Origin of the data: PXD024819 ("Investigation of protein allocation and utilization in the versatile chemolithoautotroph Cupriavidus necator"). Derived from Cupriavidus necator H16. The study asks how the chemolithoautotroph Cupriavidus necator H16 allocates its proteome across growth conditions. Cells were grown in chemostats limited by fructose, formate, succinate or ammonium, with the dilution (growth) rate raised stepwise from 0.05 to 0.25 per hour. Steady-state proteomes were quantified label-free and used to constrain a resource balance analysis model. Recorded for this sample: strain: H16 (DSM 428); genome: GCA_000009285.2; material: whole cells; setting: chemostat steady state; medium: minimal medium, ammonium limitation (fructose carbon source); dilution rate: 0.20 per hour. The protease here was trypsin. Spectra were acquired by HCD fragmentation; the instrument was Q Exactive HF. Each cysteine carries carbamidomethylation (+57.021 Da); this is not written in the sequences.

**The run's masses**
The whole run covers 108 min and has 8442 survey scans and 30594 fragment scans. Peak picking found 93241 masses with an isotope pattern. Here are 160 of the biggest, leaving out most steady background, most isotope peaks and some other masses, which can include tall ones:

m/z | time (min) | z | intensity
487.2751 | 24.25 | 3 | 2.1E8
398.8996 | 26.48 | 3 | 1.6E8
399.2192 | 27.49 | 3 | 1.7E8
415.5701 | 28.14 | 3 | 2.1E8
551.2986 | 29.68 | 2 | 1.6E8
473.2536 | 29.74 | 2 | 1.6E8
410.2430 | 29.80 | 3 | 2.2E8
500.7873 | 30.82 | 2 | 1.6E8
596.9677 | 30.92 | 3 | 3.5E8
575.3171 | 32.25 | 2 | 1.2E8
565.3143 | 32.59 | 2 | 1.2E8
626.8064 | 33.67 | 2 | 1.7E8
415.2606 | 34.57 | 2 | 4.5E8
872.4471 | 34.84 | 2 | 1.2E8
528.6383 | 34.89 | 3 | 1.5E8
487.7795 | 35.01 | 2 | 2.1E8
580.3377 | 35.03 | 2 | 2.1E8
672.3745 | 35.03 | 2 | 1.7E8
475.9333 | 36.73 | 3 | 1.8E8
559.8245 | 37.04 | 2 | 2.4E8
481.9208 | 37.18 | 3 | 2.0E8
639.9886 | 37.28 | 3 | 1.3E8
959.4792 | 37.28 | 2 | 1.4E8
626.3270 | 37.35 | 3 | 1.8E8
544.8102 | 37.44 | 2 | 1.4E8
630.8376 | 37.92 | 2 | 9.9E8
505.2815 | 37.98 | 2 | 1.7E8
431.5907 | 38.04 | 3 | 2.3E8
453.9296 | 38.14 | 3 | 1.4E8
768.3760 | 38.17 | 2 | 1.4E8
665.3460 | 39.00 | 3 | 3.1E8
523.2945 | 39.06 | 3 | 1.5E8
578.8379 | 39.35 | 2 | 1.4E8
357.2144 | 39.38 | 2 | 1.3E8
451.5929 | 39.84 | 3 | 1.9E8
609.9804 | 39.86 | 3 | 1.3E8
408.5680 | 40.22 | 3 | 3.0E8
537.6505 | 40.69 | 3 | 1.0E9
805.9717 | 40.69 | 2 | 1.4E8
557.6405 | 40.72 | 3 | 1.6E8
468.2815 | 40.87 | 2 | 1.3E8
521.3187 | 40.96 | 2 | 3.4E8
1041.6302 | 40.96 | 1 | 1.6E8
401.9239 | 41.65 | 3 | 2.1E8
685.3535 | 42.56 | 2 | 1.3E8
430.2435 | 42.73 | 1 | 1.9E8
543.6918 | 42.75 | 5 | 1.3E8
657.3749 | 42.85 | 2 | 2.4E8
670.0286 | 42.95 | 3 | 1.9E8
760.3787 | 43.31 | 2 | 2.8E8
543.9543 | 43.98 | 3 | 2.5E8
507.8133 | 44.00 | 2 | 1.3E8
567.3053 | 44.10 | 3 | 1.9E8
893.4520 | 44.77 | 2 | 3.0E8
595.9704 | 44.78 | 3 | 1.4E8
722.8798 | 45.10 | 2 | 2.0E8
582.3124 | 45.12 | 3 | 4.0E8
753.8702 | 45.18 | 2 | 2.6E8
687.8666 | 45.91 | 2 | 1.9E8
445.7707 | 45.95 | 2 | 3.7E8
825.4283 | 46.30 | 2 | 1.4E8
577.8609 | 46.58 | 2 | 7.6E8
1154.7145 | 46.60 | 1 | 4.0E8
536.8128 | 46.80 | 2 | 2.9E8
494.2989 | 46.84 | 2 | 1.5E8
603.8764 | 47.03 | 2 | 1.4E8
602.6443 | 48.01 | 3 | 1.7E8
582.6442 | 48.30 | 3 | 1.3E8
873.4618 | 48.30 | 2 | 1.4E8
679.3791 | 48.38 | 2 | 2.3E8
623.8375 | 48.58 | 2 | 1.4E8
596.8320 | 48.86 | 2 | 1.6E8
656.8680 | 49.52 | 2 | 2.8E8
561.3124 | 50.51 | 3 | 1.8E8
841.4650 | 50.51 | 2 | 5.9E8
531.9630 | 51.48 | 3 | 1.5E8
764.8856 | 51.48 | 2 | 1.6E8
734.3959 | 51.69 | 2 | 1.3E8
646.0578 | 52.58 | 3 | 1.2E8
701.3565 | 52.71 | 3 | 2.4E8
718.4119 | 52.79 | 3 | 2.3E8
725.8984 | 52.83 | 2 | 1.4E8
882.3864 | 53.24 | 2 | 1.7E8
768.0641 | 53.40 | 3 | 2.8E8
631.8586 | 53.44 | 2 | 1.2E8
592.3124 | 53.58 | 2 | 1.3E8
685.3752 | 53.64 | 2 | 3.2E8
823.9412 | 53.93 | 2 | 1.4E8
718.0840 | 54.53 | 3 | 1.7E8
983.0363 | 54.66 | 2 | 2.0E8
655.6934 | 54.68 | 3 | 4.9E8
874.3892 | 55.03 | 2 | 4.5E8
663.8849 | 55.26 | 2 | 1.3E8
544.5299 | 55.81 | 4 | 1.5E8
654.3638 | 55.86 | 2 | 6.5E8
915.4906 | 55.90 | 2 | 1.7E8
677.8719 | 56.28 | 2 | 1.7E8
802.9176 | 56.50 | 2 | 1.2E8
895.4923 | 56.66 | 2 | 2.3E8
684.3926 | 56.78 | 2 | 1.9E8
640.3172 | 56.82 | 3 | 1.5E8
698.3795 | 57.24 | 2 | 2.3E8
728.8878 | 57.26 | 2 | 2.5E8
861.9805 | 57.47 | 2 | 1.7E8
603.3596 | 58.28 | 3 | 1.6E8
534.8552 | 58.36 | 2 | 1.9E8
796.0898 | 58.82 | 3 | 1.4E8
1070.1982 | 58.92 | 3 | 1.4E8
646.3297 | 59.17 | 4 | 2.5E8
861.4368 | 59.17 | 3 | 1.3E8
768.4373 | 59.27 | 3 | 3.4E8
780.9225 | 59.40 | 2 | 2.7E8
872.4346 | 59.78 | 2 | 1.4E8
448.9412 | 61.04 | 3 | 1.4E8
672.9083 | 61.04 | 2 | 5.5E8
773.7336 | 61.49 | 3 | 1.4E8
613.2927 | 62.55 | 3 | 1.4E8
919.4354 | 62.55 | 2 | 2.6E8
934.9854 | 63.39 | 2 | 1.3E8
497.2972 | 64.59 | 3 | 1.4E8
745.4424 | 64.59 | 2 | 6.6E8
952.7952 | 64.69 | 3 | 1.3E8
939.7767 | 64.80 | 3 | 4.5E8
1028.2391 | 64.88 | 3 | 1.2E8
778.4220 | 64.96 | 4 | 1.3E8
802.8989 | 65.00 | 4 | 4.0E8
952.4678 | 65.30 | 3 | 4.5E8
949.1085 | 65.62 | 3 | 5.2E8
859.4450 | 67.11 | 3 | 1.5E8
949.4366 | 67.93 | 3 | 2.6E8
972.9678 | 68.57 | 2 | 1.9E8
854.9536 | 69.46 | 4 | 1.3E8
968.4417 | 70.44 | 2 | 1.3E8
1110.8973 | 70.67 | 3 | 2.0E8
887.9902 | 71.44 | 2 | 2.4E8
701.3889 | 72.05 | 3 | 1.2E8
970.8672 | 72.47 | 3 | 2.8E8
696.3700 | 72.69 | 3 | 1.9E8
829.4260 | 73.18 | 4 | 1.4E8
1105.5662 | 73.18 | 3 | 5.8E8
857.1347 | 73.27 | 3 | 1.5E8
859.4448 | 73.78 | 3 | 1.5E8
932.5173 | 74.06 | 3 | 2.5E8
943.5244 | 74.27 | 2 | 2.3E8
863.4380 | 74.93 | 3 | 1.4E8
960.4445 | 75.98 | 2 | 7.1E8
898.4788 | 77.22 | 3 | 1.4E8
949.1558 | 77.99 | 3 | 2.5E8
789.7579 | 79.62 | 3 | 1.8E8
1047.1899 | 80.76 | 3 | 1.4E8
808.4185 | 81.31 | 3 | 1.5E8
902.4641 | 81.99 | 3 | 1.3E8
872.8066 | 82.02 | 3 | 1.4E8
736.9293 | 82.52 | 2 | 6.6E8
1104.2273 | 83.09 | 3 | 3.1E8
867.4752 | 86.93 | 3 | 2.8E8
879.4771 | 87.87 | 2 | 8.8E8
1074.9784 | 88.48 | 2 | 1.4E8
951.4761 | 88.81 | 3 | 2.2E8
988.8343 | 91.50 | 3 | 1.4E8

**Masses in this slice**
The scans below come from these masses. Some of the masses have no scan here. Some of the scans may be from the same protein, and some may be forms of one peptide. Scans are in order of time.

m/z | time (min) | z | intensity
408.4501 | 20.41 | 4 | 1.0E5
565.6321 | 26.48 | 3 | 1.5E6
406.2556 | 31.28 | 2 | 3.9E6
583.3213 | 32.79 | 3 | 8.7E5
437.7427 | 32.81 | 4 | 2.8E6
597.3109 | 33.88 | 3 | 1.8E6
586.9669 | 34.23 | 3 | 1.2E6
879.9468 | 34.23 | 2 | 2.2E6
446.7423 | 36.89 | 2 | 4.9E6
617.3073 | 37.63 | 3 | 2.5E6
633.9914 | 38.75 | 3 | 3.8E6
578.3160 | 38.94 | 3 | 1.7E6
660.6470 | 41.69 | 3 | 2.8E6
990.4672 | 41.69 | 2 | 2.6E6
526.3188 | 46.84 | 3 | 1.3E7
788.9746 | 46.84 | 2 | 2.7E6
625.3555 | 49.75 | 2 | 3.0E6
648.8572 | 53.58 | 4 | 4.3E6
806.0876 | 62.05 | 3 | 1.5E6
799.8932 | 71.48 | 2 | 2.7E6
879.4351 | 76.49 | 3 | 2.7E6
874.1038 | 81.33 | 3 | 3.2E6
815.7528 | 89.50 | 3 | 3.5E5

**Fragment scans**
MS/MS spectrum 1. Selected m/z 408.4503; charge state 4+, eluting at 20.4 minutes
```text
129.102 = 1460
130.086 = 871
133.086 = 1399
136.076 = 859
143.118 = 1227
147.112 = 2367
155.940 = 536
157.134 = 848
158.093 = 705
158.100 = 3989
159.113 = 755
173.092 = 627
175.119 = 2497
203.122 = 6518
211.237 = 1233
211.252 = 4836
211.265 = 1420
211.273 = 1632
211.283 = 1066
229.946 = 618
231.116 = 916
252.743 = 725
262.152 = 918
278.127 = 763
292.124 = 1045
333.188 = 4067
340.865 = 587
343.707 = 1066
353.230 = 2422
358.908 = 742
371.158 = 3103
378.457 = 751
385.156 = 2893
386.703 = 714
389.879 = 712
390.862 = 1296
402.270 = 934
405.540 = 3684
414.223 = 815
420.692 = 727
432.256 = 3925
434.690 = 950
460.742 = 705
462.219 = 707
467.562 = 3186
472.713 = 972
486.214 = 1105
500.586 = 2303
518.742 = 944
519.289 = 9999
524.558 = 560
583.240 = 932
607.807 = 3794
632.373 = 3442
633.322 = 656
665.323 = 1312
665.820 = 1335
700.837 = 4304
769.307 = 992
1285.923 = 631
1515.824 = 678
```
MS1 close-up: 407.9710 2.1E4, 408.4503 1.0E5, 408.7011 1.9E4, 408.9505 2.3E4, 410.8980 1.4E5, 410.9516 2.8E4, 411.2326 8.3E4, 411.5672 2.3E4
Ranked matches: {"MVADCREHLSVASR": "99%"}
Source protein: Dioxygenase related to 2-nitropropane dioxygenase (H16_B0757, Q0K370)
Fragment ions:
158.093,y1-NH3
175.119,y1
203.122,a2
231.116,b2
262.152,y2
333.188,y3
405.540,y10+++
432.256,y4
467.562,y12+++
500.586,y13+++
519.289,y5
583.240,CREH internal
607.807,y10++
632.373,y6
665.323,y11++
665.820,y11++ 13C
700.837,y12++

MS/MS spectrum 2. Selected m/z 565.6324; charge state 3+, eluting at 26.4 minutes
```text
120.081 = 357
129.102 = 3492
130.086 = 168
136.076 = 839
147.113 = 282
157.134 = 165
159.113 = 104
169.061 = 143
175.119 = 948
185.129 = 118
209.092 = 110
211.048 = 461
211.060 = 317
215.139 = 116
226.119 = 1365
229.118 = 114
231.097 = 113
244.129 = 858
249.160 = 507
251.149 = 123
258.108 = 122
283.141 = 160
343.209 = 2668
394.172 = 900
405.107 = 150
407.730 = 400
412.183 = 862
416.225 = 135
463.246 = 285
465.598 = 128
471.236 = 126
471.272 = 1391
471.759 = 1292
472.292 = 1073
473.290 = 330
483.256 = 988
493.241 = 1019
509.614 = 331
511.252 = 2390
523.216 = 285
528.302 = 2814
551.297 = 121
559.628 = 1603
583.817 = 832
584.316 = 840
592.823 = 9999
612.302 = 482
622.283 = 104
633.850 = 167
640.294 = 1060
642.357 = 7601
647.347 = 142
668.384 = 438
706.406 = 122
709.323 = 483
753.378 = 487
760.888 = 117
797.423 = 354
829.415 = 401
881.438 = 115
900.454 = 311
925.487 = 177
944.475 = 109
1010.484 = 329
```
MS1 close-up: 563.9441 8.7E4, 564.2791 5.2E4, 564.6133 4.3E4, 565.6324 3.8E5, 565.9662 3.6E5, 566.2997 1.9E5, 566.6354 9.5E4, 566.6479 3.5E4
Ranked matches: no confident match

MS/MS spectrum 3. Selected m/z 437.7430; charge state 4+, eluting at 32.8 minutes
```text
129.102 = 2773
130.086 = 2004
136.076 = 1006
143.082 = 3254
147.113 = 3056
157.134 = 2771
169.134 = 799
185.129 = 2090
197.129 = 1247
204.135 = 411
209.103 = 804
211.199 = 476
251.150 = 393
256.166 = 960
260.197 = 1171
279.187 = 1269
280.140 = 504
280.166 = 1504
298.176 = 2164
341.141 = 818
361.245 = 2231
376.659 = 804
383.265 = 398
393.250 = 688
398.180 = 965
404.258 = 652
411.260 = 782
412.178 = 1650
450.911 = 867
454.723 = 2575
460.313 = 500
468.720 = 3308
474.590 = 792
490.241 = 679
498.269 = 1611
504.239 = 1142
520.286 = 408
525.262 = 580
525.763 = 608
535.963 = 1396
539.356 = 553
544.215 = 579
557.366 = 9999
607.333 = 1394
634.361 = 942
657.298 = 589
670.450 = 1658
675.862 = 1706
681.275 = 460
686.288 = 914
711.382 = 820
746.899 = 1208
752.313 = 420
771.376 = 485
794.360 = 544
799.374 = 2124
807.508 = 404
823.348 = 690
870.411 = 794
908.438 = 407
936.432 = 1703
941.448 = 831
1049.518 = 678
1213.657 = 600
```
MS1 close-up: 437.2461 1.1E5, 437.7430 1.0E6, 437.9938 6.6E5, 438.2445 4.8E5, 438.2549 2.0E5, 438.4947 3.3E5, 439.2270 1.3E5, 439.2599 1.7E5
Ranked matches: {"AALAAHGEGYHIPVTLK": "99%"}
Source protein: PRTRC system ParB family protein (parB2, Q7WX30)
Fragment ions:
129.102,y1-H2O
130.086,y1-NH3
136.076,Imm-Y
143.082,b2
147.113,y1
157.134,AL-CO internal
169.134,PV-CO internal
185.129,AL internal
197.129,PV internal
209.103,AH internal
251.150,HI internal
256.166,b3
260.197,y2
279.187,y5++
280.140,AAH internal
280.166,PVT-H2O internal
298.176,PVT internal
361.245,y3
404.258,y7++
411.260,IPVT internal
450.911,y12+++
460.313,y4
474.590,y13+++
498.269,y14+++
535.963,y15+++
539.356,y5-H2O
557.366,y5
607.333,y11++
670.450,y6
675.862,y12++
711.382,y13++
746.899,y14++
807.508,y7
941.448,b10
1213.657,y11

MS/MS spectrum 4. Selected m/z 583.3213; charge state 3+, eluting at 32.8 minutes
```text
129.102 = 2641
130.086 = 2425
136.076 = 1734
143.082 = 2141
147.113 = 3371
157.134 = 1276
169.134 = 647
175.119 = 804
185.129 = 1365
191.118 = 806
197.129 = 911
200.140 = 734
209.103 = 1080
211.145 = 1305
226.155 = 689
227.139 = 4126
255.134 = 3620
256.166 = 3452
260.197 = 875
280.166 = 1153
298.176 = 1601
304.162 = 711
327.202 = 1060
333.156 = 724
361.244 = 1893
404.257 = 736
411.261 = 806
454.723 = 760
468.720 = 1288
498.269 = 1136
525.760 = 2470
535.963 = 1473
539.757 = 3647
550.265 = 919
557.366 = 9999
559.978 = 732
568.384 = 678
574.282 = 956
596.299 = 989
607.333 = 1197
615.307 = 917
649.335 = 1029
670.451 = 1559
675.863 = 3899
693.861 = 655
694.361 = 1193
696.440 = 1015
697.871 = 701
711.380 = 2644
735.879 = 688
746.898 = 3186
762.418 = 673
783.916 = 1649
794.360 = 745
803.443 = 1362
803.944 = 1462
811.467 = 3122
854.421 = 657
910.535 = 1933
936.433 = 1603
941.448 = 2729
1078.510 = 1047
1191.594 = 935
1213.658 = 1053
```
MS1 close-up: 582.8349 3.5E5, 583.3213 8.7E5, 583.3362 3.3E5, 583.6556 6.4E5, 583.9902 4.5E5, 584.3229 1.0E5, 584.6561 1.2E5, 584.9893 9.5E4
Same neutral mass as scan 3, at another charge and at about the same time. The peaks in common include scan 3's y7++, y11, y11++, y12++, y13++, y14++, y14+++ and y15+++.
Ranked matches: {"AALAAHGEGYHIPVTLK": "99%"}
Source protein: PRTRC system ParB family protein (parB2, Q7WX30)
Fragment ions:
129.102,y1-H2O
130.086,y1-NH3
136.076,Imm-Y
143.082,b2
147.113,y1
157.134,AL-CO internal
169.134,PV-CO internal
185.129,AL internal
197.129,PV internal
209.103,AH internal
211.145,IP internal
256.166,b3
260.197,y2
280.166,PVT-H2O internal
298.176,PVT internal
327.202,b4
361.244,y3
404.257,y7++
411.261,IPVT internal
498.269,y14+++
535.963,y15+++
539.757,b11++
557.366,y5
596.299,b12++
607.333,y11++
670.451,y6
675.863,y12++
694.361,b14++
711.380,y13++
735.879,b15-H2O++
746.898,y14++
803.443,y15++
803.944,y15++ 13C
941.448,b10
1078.510,b11
1191.594,b12
1213.658,y11

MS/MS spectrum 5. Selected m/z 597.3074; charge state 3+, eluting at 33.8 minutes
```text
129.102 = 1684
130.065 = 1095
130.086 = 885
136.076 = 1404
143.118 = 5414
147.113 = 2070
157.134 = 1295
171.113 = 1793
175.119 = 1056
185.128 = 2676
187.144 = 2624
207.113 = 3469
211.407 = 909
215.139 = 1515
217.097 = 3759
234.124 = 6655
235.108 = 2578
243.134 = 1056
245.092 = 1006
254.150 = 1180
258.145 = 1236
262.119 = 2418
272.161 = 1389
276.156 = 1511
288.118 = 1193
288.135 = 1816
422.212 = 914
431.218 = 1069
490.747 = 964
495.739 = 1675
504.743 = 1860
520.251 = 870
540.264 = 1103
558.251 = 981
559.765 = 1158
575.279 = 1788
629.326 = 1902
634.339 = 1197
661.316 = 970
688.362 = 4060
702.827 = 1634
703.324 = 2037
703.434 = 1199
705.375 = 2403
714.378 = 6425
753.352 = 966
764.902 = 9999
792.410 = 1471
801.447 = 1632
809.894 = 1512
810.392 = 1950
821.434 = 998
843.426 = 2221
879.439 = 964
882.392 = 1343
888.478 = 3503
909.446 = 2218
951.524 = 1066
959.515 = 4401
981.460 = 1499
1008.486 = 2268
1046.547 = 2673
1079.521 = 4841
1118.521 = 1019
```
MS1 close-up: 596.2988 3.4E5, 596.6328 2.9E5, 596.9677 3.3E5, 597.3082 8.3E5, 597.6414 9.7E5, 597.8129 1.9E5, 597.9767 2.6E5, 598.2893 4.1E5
Ranked matches: {"NFTGILREPTGAAGEEK": "90%"}
Source protein: Ribosome maturation factor RimP (rimP, Q0K9B7)
Fragment ions:
129.102,y1-H2O
130.086,y1-NH3
147.113,y1
234.124,a2
245.092,b2-NH3
254.150,TGI-H2O internal
258.145,y2-H2O
262.119,b2
272.161,TGI internal
276.156,y2
661.316,y7
705.375,y14-H2O++
714.378,y14++
764.902,y15++

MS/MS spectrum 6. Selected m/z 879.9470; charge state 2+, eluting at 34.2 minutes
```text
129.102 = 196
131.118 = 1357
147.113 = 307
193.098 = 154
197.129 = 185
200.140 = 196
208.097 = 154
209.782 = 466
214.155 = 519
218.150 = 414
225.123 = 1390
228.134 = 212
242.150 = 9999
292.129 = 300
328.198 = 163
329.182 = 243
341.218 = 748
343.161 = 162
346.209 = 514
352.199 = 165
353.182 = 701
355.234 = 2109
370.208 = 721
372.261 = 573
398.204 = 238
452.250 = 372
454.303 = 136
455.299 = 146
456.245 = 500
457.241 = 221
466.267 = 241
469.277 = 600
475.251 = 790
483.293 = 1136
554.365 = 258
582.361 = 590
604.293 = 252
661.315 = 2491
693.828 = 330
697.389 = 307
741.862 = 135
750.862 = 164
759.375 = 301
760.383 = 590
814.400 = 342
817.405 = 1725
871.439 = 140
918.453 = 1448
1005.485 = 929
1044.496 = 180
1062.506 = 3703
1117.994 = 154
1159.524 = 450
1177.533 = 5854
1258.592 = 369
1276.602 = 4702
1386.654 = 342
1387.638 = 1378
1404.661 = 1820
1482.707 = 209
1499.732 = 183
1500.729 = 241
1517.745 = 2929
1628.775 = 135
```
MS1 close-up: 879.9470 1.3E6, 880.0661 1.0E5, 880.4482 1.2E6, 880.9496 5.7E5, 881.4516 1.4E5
Ranked matches: {"IQLQVDGSTGVGEEQAK": "99%"}
Source protein: PRTRC system ParB family protein (parB2, Q7WX30)
Fragment ions:
129.102,y1-H2O
147.113,y1
200.140,y2-H2O
214.155,a2
218.150,y2
225.123,b2-NH3
228.134,QV internal
242.150,b2
328.198,y3-H2O
329.182,y3-NH3
341.218,LQV internal
343.161,QVD internal
346.209,y3
355.234,b3
370.208,QLQ internal
455.299,a4
456.245,LQVD internal
457.241,y4-H2O
466.267,b4-NH3
469.277,QLQV internal
475.251,y4
483.293,b4
554.365,a5
582.361,b5
604.293,y5
661.315,y6
693.828,y14-H2O++
697.389,b6
750.862,y15-NH3++
759.375,y15++
760.383,y7
814.400,y16-H2O++
817.405,y8
871.439,prec-NH3++
918.453,y9
1005.485,y10
1044.496,y11-H2O
1062.506,y11
1159.524,y12-H2O
1177.533,y12
1258.592,y13-H2O
1276.602,y13
1386.654,y14-H2O
1387.638,y14-NH3
1404.661,y14
1499.732,y15-H2O
1500.729,y15-NH3
1517.745,y15
1628.775,y16-NH3

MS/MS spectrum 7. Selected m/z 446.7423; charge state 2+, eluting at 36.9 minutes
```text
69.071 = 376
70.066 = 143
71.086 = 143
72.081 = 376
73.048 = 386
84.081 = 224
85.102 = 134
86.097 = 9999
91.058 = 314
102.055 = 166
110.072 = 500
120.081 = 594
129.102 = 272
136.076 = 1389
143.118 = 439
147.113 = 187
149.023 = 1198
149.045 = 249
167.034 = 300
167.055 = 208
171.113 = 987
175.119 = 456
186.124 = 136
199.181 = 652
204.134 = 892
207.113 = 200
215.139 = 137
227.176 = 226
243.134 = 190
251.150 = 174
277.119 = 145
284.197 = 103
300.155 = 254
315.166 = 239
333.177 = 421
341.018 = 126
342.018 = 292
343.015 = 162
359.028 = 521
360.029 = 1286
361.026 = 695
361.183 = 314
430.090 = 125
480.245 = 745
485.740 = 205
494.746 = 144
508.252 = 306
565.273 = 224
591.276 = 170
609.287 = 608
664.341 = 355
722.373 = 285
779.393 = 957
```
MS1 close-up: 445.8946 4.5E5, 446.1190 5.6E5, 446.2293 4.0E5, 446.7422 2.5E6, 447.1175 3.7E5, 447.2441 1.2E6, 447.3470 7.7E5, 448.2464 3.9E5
Ranked matches: {"IGLEFEGK": "99%"}
Source protein: Ribosome maturation factor RimP (rimP, Q0K9B7)
Fragment ions:
84.081,Imm-K-NH3
86.097,Imm-L/I
102.055,Imm-E
120.081,Imm-F
129.102,y1-H2O
143.118,a2
147.113,y1
171.113,b2
186.124,y2-H2O
204.134,y2
215.139,LE-CO internal
243.134,LE internal
277.119,EF internal
284.197,b3
300.155,GLE internal
315.166,y3-H2O
333.177,y3
480.245,y4
591.276,y5-H2O
609.287,y5
722.373,y6
779.393,y7

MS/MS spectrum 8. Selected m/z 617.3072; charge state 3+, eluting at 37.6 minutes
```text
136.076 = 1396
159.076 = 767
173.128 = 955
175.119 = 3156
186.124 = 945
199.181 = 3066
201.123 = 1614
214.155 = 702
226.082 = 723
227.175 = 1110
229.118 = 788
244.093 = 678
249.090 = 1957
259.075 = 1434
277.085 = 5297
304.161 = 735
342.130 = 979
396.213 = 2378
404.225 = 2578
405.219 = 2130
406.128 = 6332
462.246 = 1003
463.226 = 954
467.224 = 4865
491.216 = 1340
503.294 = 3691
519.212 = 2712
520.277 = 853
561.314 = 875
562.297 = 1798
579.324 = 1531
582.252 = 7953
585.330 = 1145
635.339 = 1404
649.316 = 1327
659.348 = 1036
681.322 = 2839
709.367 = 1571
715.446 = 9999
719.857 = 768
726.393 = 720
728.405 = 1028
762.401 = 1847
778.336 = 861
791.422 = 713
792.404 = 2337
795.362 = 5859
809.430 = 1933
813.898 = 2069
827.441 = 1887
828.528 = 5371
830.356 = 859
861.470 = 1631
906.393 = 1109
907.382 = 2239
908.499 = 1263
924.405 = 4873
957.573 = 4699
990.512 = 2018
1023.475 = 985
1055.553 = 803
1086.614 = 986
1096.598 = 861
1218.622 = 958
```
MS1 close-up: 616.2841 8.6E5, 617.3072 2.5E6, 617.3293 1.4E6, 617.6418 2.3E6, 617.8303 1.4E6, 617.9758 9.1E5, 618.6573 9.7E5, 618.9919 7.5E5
Ranked matches: {"QLTHVFTVENVDYER": "99%"}
Source protein: Ribosome maturation factor RimP (rimP, Q0K9B7)
Fragment ions:
136.076,Imm-Y
175.119,y1
214.155,a2
304.161,y2
405.219,b7-H2O++
462.246,b4-H2O
463.226,b4-NH3
467.224,y3
561.314,b5-H2O
562.297,b5-NH3
579.324,b5
582.252,y4
681.322,y5
709.367,b6-NH3
726.393,b6
778.336,y6-NH3
795.362,y6
809.430,b7-H2O
827.441,b7
906.393,y7-H2O
907.382,y7-NH3
908.499,b8-H2O
924.405,y7
1023.475,y8
1055.553,b9
Probable co-eluting peptide: M(ox)EEIVIVSAAR, 2+, precursor 617.33. Ions: b2 277.085, y4 404.225, b3 406.128, y5 503.294, b4 519.212, y7 715.446, y8 828.528, y9 957.573, y10 1086.614

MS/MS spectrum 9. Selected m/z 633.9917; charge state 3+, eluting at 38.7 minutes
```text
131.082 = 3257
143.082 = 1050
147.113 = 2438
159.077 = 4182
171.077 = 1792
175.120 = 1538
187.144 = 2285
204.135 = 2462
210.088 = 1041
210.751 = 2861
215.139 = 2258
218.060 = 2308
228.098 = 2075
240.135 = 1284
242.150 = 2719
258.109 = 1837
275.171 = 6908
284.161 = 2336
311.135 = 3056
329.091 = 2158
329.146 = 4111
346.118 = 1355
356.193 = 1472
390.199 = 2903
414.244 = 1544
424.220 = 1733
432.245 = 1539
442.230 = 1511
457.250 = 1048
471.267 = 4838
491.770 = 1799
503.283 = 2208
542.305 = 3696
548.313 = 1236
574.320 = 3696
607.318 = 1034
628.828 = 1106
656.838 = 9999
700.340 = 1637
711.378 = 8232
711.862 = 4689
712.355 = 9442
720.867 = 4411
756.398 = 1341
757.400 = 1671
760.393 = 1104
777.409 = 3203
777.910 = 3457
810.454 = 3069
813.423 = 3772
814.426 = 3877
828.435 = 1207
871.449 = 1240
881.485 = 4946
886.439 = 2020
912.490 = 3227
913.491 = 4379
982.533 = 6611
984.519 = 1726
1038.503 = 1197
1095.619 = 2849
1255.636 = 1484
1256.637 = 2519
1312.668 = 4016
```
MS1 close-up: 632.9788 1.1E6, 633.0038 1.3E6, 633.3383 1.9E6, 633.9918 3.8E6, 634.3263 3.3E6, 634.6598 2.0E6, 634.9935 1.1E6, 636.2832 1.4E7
Ranked matches: {"ASSTLQGCLTAVHALDAGK": "99%"}
Source protein: PRTRC system ParB family protein (parB2, Q7WX30)
Fragment ions:
131.082,a2
147.113,y1
159.077,b2
187.144,TL-CO internal
204.135,y2
215.139,TL internal
218.060,GC internal
228.098,b3-H2O
242.150,LQ internal
275.171,y3
329.146,b4-H2O
346.118,QGC internal
356.193,y7++
390.199,y4
432.245,y9-H2O++
442.230,b5-H2O
491.770,y10++
503.283,y5
548.313,y11++
574.320,y6
656.838,y13++
711.378,y7
711.862,y14-H2O++
712.355,y14-NH3++
720.867,y14++
777.409,y15++
777.910,y15++ 13C
810.454,y8
871.449,y17++
881.485,y9
982.533,y10
1095.619,y11
1255.636,y12
1312.668,y13

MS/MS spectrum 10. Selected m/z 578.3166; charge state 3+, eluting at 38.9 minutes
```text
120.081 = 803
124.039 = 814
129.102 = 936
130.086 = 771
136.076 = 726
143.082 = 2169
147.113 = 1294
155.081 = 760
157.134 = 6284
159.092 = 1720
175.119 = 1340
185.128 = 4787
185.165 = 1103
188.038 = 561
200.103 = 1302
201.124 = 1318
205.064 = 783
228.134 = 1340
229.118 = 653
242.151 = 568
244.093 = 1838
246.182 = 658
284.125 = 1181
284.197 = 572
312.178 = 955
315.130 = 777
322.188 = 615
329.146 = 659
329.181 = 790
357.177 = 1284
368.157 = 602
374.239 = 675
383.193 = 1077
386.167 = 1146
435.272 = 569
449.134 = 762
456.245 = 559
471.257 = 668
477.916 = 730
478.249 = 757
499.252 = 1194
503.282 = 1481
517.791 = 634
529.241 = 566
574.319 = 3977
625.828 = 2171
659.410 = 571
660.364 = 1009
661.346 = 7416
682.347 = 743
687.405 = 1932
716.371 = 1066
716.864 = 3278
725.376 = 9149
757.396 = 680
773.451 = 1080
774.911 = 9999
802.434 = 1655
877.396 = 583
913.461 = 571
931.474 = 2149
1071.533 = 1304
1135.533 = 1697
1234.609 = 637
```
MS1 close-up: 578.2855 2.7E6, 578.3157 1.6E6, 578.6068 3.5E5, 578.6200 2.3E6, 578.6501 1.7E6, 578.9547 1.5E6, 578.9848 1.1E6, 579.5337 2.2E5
Ranked matches: {"ALVQASERDTNLIFR": "99%"}
Source protein: Dioxygenase related to 2-nitropropane dioxygenase (H16_B0757, Q0K370)
Fragment ions:
120.081,Imm-F
157.134,a2
175.119,y1
185.128,b2
228.134,VQ internal
284.197,b3
322.188,y2
329.181,TNL internal
435.272,y3
517.791,y8++
625.828,y10++
661.346,y11++
682.347,b7-NH3
716.371,y12-H2O++
716.864,y12-NH3++
725.376,y12++
774.911,y13++
Probable co-eluting peptide: AAGADIVGM(ox)EDLAEQVK, 3+, precursor 578.29. Ions: b2 143.082, y1 147.113, b3 200.103, y2 246.182, y3 374.239, b5 386.167, b6 499.252, y4 503.282, y5 574.319, y6 687.405, y7 802.434, y8 931.474, y10 1135.533

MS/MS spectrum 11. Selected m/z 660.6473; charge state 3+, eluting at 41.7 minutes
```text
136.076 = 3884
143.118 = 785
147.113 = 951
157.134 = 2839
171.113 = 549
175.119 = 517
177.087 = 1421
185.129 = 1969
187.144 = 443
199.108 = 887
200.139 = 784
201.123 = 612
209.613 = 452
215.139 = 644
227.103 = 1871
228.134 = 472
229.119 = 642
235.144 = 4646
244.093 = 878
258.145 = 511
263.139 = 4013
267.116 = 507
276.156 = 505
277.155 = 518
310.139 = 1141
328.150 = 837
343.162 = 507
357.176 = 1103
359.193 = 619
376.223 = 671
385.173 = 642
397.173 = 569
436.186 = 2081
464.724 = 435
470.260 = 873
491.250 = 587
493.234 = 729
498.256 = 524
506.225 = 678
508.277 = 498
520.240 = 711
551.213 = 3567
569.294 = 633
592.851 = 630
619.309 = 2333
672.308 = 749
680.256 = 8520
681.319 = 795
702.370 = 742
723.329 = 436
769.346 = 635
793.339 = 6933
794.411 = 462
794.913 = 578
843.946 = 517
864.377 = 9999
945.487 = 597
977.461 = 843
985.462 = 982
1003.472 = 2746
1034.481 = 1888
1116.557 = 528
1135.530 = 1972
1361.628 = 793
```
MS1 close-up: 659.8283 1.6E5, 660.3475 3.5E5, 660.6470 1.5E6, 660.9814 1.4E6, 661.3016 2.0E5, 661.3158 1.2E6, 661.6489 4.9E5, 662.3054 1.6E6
Ranked matches: {"VYIDQPETGIAIEDCEK": "99%"}
Source protein: Ribosome maturation factor RimP (rimP, Q0K9B7)
Fragment ions:
136.076,Imm-Y
143.118,GI-CO internal
147.113,y1
157.134,IA-CO internal
171.113,GI internal
185.129,IA internal
199.108,PE-CO internal
201.123,ID-CO internal
227.103,PE internal
229.119,ID internal
235.144,a2
244.093,DQ internal
258.145,y2-H2O
263.139,b2
276.156,y2
277.155,YI internal
310.139,PET-H2O internal
328.150,PET internal
357.176,IDQ internal
376.223,b3
385.173,PETG internal
397.173,y6++
436.186,y3
491.250,b4
498.256,PETGI internal
520.240,YIDQ internal
551.213,y4
569.294,PETGIA internal
619.309,b5
672.308,y12-H2O++
680.256,y5
681.319,y12++
793.339,y6
864.377,y7
977.461,y8
985.462,b9-H2O
1003.472,b9
1034.481,y9
1116.557,b10
1135.530,y10
1361.628,y12

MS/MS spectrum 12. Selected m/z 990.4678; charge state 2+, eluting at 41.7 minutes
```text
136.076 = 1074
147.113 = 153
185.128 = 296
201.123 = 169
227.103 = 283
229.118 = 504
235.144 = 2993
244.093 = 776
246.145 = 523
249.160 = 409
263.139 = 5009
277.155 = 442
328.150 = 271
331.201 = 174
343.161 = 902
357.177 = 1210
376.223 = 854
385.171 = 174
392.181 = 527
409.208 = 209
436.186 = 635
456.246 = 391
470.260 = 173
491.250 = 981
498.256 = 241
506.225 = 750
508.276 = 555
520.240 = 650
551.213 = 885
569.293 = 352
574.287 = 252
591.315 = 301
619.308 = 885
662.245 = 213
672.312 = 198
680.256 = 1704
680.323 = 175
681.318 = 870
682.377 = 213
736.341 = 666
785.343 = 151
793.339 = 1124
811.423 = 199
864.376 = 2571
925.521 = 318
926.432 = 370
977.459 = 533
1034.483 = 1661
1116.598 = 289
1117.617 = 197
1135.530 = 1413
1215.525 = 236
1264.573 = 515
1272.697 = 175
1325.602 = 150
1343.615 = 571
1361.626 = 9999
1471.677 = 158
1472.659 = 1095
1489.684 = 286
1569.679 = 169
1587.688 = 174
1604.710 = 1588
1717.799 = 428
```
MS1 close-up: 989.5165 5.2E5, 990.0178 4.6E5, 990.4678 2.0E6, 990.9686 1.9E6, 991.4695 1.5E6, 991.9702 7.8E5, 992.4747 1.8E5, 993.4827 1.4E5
The same neutral mass as scan 11, in a different charge state and at about the same time. Recurring here: scan 11's y5, y6, y7, y8, y9, y10, y12 and y12++.
Ranked matches: {"VYIDQPETGIAIEDCEK": "99%"}
Source protein: Ribosome maturation factor RimP (rimP, Q0K9B7)
Fragment ions:
136.076,Imm-Y
147.113,y1
185.128,IA internal
201.123,ID-CO internal
227.103,PE internal
229.118,ID internal
235.144,a2
244.093,DQ internal
249.160,YI-CO internal
263.139,b2
277.155,YI internal
328.150,PET internal
357.177,IDQ internal
376.223,b3
385.171,PETG internal
392.181,YID internal
436.186,y3
491.250,b4
498.256,PETGI internal
520.240,YIDQ internal
551.213,y4
569.293,PETGIA internal
591.315,a5
619.308,b5
662.245,y5-H2O
672.312,y12-H2O++
680.256,y5
681.318,y12++
736.341,y13-H2O++
793.339,y6
864.376,y7
977.459,y8
1034.483,y9
1135.530,y10
1264.573,y11
1343.615,y12-H2O
1361.626,y12
1471.677,y13-H2O
1472.659,y13-NH3
1489.684,y13
1587.688,y14-NH3
1604.710,y14
1717.799,y15

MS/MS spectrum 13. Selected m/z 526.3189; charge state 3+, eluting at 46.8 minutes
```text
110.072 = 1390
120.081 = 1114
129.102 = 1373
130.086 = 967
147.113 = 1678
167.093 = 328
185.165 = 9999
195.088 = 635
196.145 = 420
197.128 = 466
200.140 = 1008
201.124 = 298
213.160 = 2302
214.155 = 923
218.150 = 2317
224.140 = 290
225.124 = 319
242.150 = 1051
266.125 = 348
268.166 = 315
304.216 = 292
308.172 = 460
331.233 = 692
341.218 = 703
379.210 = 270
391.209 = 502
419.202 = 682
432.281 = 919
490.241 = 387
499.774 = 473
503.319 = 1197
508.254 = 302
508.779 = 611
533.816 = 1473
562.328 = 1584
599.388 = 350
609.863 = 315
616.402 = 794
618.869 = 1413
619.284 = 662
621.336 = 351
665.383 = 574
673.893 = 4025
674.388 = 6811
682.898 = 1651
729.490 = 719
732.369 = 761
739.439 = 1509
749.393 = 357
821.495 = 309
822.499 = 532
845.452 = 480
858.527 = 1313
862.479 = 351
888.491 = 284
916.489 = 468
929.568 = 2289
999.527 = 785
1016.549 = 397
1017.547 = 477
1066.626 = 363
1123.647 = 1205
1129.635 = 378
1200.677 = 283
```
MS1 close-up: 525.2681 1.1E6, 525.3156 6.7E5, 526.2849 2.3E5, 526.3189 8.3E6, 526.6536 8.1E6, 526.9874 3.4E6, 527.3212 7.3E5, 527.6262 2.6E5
Ranked matches: {"VIQLGHAELLATLAK": "99%"}
Source protein: PRTRC system ParB family protein (parB2, Q7WX30)
Fragment ions:
110.072,Imm-H
129.102,y1-H2O
130.086,y1-NH3
147.113,y1
167.093,GH-CO internal
185.165,a2
195.088,GH internal
200.140,y2-H2O
201.124,y2-NH3
213.160,b2
214.155,IQ-CO internal
218.150,y2
242.150,IQ internal
266.125,GHA internal
308.172,LGH internal
331.233,y3
341.218,b3
379.210,LGHA internal
432.281,y4
503.319,y5
533.816,y10++
562.328,y11++
609.863,y12-H2O++
616.402,y6
618.869,y12++
673.893,y13-H2O++
674.388,y13-NH3++
682.898,y13++
729.490,y7
739.439,y14++
858.527,y8
929.568,y9
1066.626,y10
1123.647,y11

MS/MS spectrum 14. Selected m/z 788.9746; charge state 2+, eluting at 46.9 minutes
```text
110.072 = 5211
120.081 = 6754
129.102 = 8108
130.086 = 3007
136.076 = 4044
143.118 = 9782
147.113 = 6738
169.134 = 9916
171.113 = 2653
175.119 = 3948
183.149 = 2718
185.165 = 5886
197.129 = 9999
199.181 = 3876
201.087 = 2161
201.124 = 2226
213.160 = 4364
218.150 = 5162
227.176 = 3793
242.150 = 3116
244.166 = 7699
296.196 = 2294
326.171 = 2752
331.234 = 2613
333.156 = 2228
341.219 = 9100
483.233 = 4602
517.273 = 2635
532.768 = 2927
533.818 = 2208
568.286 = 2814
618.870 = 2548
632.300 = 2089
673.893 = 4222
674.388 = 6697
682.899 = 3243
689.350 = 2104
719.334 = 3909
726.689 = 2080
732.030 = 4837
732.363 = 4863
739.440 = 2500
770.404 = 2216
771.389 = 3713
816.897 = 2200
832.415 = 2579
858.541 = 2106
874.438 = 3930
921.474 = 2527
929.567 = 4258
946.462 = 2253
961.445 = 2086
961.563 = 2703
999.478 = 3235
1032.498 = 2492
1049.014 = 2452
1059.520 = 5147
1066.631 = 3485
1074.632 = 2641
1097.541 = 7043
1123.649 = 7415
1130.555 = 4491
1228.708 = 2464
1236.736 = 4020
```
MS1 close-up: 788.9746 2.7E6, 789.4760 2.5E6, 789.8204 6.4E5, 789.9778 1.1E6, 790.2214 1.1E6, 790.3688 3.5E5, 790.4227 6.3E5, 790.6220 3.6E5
The same neutral mass as scan 13, at another charge and at about the same time. The peaks in common include scan 13's y3, y9, y10, y10++, y11, y12++, y13++ and y14++.
Ranked matches: {"VIQLGHAELLATLAK": "99%"}
Source protein: PRTRC system ParB family protein (parB2, Q7WX30)
Fragment ions:
110.072,Imm-H
129.102,y1-H2O
130.086,y1-NH3
147.113,y1
185.165,a2
201.124,y2-NH3
213.160,b2
218.150,y2
331.234,y3
341.219,b3
533.818,y10++
618.870,y12++
673.893,y13-H2O++
674.388,y13-NH3++
682.899,y13++
739.440,y14++
929.567,y9
1066.631,y10
1074.632,b10
1123.649,y11
1228.708,b12-H2O
1236.736,y12

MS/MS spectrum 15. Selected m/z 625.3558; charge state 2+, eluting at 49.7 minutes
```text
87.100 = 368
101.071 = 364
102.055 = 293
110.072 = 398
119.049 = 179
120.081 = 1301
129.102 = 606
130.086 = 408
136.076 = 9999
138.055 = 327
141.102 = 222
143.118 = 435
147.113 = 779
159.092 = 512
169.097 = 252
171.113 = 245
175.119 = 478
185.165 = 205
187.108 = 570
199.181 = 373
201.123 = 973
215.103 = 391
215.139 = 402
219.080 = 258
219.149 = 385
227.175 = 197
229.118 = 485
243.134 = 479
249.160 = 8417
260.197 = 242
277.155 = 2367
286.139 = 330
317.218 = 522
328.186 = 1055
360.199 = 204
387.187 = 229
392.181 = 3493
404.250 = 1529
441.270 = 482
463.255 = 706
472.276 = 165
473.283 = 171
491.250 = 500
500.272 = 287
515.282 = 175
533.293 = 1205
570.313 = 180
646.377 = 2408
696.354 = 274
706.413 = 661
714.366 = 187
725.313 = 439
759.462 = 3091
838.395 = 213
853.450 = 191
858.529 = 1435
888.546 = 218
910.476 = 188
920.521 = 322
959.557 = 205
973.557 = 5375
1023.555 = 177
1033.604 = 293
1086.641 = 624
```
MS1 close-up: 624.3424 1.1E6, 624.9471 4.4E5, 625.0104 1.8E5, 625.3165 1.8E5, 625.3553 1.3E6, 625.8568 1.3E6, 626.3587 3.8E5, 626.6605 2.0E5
Ranked matches: {"YLDVIIESGIK": "99%"}
Source protein: Dioxygenase related to 2-nitropropane dioxygenase (H16_B0757, Q0K370)
Fragment ions:
102.055,Imm-E
129.102,y1-H2O
130.086,y1-NH3
136.076,Imm-Y
143.118,GI-CO internal
147.113,y1
171.113,GI internal
187.108,DV-CO internal
199.181,II-CO internal
201.123,LD-CO internal
215.103,DV internal
215.139,IE-CO internal
227.175,II internal
229.118,LD internal
243.134,IE internal
249.160,a2
260.197,y2
277.155,b2
317.218,y3
328.186,LDV internal
387.187,IESG internal
392.181,b3
404.250,y4
441.270,LDVI internal
463.255,a4
491.250,b4
515.282,y5-H2O
533.293,y5
646.377,y6
759.462,y7
858.529,y8
973.557,y9
1086.641,y10

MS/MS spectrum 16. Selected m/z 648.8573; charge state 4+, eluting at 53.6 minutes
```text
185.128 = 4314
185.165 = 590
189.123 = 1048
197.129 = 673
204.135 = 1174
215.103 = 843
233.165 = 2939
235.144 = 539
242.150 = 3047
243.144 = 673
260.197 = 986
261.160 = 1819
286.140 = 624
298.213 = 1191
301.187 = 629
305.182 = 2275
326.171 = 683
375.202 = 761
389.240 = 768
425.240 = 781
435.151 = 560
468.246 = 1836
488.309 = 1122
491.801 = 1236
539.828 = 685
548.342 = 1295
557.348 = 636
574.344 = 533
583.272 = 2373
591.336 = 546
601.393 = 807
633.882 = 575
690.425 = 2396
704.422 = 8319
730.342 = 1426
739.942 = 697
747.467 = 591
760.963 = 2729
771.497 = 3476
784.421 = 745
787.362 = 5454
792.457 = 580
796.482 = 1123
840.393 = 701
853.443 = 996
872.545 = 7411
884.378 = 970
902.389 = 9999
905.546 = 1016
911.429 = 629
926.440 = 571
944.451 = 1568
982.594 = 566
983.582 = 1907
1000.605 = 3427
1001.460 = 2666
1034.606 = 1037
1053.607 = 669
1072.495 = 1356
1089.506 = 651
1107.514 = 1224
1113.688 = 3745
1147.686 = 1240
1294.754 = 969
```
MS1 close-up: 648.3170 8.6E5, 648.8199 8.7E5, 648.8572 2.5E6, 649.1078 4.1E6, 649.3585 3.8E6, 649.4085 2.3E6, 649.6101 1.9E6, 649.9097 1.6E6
Ranked matches: {"LFNKPKPEVIAGLLAVDGFDYTGK": "99%"}
Source protein: PRTRC system ParB family protein (parB2, Q7WX30)
Fragment ions:
204.135,y2
215.103,VD internal
233.165,a2
242.150,IAG internal
243.144,b4-H2O++
261.160,b2
286.140,AVD internal
305.182,y3
326.171,PEV internal
375.202,b3
435.151,DGFD internal
468.246,y4
583.272,y5
704.422,b13++
730.342,y6
760.963,b14++
787.362,y7
796.482,b15++
884.378,y8-H2O
902.389,y8
1001.460,y9
1053.607,b9
1072.495,y10
1294.754,b12
Probable co-eluting peptide: AILQTGLIVELK, 2+, precursor 649.41. Ions: b2 185.128, y2 260.197, b3 298.213, y3 389.240, y4 488.309, y5 601.393, y7 771.497, y8 872.545, y9 1000.605, y10 1113.688

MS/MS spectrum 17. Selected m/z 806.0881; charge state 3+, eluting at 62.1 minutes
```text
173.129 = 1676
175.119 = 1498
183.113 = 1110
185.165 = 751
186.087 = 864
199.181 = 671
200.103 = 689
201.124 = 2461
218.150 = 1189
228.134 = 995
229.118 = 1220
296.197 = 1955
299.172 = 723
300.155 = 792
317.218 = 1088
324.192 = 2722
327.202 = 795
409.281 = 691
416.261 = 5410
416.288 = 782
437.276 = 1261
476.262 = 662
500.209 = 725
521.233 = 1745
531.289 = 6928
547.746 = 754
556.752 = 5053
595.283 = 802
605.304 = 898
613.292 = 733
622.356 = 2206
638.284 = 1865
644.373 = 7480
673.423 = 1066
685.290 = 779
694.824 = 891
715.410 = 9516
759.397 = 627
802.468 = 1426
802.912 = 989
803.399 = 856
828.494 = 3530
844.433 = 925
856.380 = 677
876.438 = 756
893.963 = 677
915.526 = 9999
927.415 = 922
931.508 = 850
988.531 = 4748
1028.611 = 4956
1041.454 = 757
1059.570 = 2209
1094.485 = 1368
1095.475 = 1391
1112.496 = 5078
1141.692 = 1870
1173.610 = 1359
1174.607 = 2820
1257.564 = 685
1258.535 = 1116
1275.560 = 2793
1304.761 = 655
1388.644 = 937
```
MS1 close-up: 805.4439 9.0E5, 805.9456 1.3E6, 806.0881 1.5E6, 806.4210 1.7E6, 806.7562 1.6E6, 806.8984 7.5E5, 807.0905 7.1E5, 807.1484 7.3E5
Ranked matches: {"EVAQNADQANAYLISIALN(deam)GLAR": "99%"}
Source protein: PRTRC system ParB family protein (parB2, Q7WX30)
Fragment ions:
175.119,y1
186.087,NA internal
200.103,AQ internal
201.124,a2
229.118,b2
299.172,VAQ internal
300.155,b3
416.261,y4
531.289,y5
595.283,b6-H2O
613.292,b6
644.373,y6
715.410,y7
828.494,y8
856.380,b8
893.963,y17-NH3++
915.526,y9
927.415,b9
1028.611,y10
1041.454,b10
1094.485,b11-H2O
1095.475,b11-NH3
1112.496,b11
1141.692,y11
1258.535,b12-NH3
1275.560,b12
1304.761,y12
1388.644,b13

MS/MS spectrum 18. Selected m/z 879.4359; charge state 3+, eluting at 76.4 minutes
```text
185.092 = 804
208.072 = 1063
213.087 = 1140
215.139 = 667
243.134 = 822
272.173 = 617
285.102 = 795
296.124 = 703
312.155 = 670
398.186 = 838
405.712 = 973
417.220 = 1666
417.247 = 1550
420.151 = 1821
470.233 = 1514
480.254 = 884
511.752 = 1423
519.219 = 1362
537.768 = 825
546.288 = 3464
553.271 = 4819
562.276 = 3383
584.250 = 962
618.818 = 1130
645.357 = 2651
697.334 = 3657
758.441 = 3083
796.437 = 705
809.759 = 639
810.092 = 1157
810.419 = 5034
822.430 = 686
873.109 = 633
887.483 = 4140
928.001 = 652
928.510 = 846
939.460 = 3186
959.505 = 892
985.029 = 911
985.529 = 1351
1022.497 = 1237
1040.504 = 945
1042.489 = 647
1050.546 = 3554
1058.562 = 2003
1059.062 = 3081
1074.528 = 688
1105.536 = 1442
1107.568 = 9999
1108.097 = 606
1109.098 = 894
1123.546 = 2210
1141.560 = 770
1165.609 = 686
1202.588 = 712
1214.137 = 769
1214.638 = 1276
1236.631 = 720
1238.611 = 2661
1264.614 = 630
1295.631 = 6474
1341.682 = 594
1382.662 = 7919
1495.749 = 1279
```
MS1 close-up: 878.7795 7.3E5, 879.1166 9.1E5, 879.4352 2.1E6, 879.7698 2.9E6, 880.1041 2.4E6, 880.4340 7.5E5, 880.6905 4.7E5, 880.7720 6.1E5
Ranked matches: {"M(ox)HLADLIETTLSGMGYELVELER": "99%"}
Source protein: Ribosome maturation factor RimP (rimP, Q0K9B7)
Fragment ions:
215.139,TL internal
243.134,IE internal
285.102,b2
398.186,b3
405.712,b7++
417.247,y3
470.233,b8++
511.752,b9-H2O++
546.288,y4
562.276,b10-H2O++
584.250,b5
618.818,b11-H2O++
645.357,y5
697.334,b6
758.441,y6
810.419,b7
887.483,y7
939.460,b8
1022.497,b9-H2O
1040.504,b9
1050.546,y8
1107.568,y9
1123.546,b10-H2O
1141.560,b10
1236.631,b11-H2O
1238.611,y10
1295.631,y11
1341.682,b12
1382.662,y12
1495.749,y13

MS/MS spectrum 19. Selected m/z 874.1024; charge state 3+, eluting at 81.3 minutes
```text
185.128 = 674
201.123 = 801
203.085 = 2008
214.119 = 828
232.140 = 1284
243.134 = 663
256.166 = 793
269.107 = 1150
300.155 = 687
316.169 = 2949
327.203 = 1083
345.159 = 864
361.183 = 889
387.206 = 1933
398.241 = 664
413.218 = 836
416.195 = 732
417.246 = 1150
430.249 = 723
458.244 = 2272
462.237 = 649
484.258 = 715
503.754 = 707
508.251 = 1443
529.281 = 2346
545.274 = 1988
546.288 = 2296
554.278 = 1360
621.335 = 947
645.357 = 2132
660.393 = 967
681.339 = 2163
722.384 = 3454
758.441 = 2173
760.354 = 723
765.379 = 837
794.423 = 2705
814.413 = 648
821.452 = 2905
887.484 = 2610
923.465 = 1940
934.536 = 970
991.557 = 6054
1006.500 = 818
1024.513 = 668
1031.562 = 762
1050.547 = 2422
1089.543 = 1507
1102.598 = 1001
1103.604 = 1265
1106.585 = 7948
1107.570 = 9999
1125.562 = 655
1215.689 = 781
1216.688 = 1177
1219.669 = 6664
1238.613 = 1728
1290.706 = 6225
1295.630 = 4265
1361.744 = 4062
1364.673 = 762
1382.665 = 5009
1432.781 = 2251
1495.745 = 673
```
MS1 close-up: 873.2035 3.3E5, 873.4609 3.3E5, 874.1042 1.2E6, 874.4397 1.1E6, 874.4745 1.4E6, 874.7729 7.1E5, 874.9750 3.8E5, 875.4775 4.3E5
Relative to scan 18, this peptide measures about 16.00 Da lighter. Recurring here: scan 18's y6, y7, y8, y9, y10, y11, y12 and y13. Moved by the same mass, divided by the ion's charge: that scan's b2 to 269.107, b6 to 681.339, b7 to 794.423, b8 to 923.465, b8++ to 462.237.
Ranked matches: {"MHLADLIETTLSGMGYELVELER": "99%"}
Source protein: Ribosome maturation factor RimP (rimP, Q0K9B7)
Fragment ions:
185.128,LA internal
201.123,LS internal
243.134,IE internal
269.107,b2
300.155,LAD internal
417.246,y3
462.237,b8++
503.754,b9-H2O++
546.288,y4
645.357,y5
681.339,b6
758.441,y6
794.423,b7
887.484,y7
923.465,b8
1006.500,b9-H2O
1024.513,b9
1050.547,y8
1107.570,y9
1125.562,b10
1238.613,y10
1295.630,y11
1382.665,y12
1495.745,y13

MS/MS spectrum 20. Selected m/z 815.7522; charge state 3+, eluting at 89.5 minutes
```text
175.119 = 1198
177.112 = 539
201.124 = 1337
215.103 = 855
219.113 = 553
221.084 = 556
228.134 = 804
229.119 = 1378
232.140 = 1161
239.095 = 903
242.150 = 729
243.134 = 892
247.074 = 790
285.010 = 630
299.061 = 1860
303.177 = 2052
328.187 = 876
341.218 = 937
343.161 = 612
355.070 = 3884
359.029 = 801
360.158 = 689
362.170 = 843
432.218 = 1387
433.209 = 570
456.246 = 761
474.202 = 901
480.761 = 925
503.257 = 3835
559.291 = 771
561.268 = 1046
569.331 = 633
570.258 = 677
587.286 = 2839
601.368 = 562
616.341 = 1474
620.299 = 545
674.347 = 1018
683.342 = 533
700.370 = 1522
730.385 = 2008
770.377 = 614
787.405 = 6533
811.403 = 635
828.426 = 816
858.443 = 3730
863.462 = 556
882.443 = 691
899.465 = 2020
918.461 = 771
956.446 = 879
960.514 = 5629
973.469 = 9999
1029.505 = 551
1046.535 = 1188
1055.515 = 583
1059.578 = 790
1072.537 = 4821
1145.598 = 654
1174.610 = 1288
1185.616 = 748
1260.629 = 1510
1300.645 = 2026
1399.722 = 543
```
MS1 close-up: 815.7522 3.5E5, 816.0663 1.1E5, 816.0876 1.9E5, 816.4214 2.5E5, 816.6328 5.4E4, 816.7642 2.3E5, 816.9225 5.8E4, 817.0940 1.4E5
Ranked matches: {"MDLNLIQAFVDIVDAGNLAEAGR": "99%"}
Source protein: LysR family transcriptional regulator (H16_A3352, Q0K6F0)
Fragment ions:
175.119,y1
201.124,DL-CO internal
215.103,VD internal
219.113,AF internal
228.134,LN internal
229.119,DL internal
232.140,y2
242.150,IQ internal
247.074,b2
303.177,y3
328.187,VDI internal
341.218,LNL internal
343.161,DLN internal
360.158,b3
362.170,FVD internal
432.218,y4
433.209,AFVD internal
456.246,DLNL internal
474.202,b4
503.257,y5
559.291,a5
570.258,b5-NH3
587.286,b5
616.341,y6
683.342,b6-NH3
700.370,b6
730.385,y7
770.377,y8-NH3
787.405,y8
811.403,b7-NH3
828.426,b7
858.443,y9
882.443,b8-NH3
899.465,b8
956.446,y10-NH3
973.469,y10
1029.505,b9-NH3
1046.535,b9
1055.515,y11-NH3
1072.537,y11
1145.598,b10
1185.616,y12
1260.629,b11
1300.645,y13
1399.722,y14

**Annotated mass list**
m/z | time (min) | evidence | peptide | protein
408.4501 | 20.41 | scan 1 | MVADCREHLSVASR | Dioxygenase related to 2-nitropropane dioxygenase (Q0K370)
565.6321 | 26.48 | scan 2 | unknown | -
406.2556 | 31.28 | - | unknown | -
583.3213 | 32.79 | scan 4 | AALAAHGEGYHIPVTLK | parB2
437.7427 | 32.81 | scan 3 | AALAAHGEGYHIPVTLK | parB2
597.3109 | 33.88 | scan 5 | NFTGILREPTGAAGEEK | rimP
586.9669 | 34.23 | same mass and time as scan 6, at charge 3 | IQLQVDGSTGVGEEQAK | parB2
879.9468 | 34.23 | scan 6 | IQLQVDGSTGVGEEQAK | parB2
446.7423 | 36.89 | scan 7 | IGLEFEGK | rimP
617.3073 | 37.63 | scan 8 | QLTHVFTVENVDYER | rimP
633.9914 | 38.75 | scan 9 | ASSTLQGCLTAVHALDAGK | parB2
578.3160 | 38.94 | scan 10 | ALVQASERDTNLIFR | Dioxygenase related to 2-nitropropane dioxygenase (Q0K370)
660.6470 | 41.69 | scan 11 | VYIDQPETGIAIEDCEK | rimP
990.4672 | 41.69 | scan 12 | VYIDQPETGIAIEDCEK | rimP
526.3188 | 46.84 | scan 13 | VIQLGHAELLATLAK | parB2
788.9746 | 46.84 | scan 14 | VIQLGHAELLATLAK | parB2
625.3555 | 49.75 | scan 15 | YLDVIIESGIK | Dioxygenase related to 2-nitropropane dioxygenase (Q0K370)
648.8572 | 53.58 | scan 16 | LFNKPKPEVIAGLLAVDGFDYTGK | parB2
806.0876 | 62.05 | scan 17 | EVAQNADQANAYLISIALN(deam)GLAR | parB2
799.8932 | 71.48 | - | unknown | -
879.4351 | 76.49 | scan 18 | M(ox)HLADLIETTLSGMGYELVELER | rimP
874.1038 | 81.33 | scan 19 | MHLADLIETTLSGMGYELVELER | rimP
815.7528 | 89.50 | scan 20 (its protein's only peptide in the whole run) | MDLNLIQAFVDIVDAGNLAEAGR | LysR family transcriptional regulator (Q0K6F0) (rests on one peptide)

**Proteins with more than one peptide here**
- Scans 1, 10 and 15: 3 peptides of Dioxygenase related to 2-nitropropane dioxygenase (H16_B0757, Q0K370). These scans cover residues 85-95, 216-230 and 307-320 of its 323 residues.
- Scans 3, 4, 6, 9, 13, 14, 16 and 17: 6 peptides of PRTRC system ParB family protein (parB2, Q7WX30). These scans cover residues 67-83, 159-173, 277-293, 398-420, 439-457 and 530-553 of its 560 residues.
- Scans 5, 7, 8, 11, 12, 18 and 19: 5 peptides of Ribosome maturation factor RimP (rimP, Q0K9B7). These scans cover residues 1-23, 31-47, 51-65 and 104-128 of its 162 residues.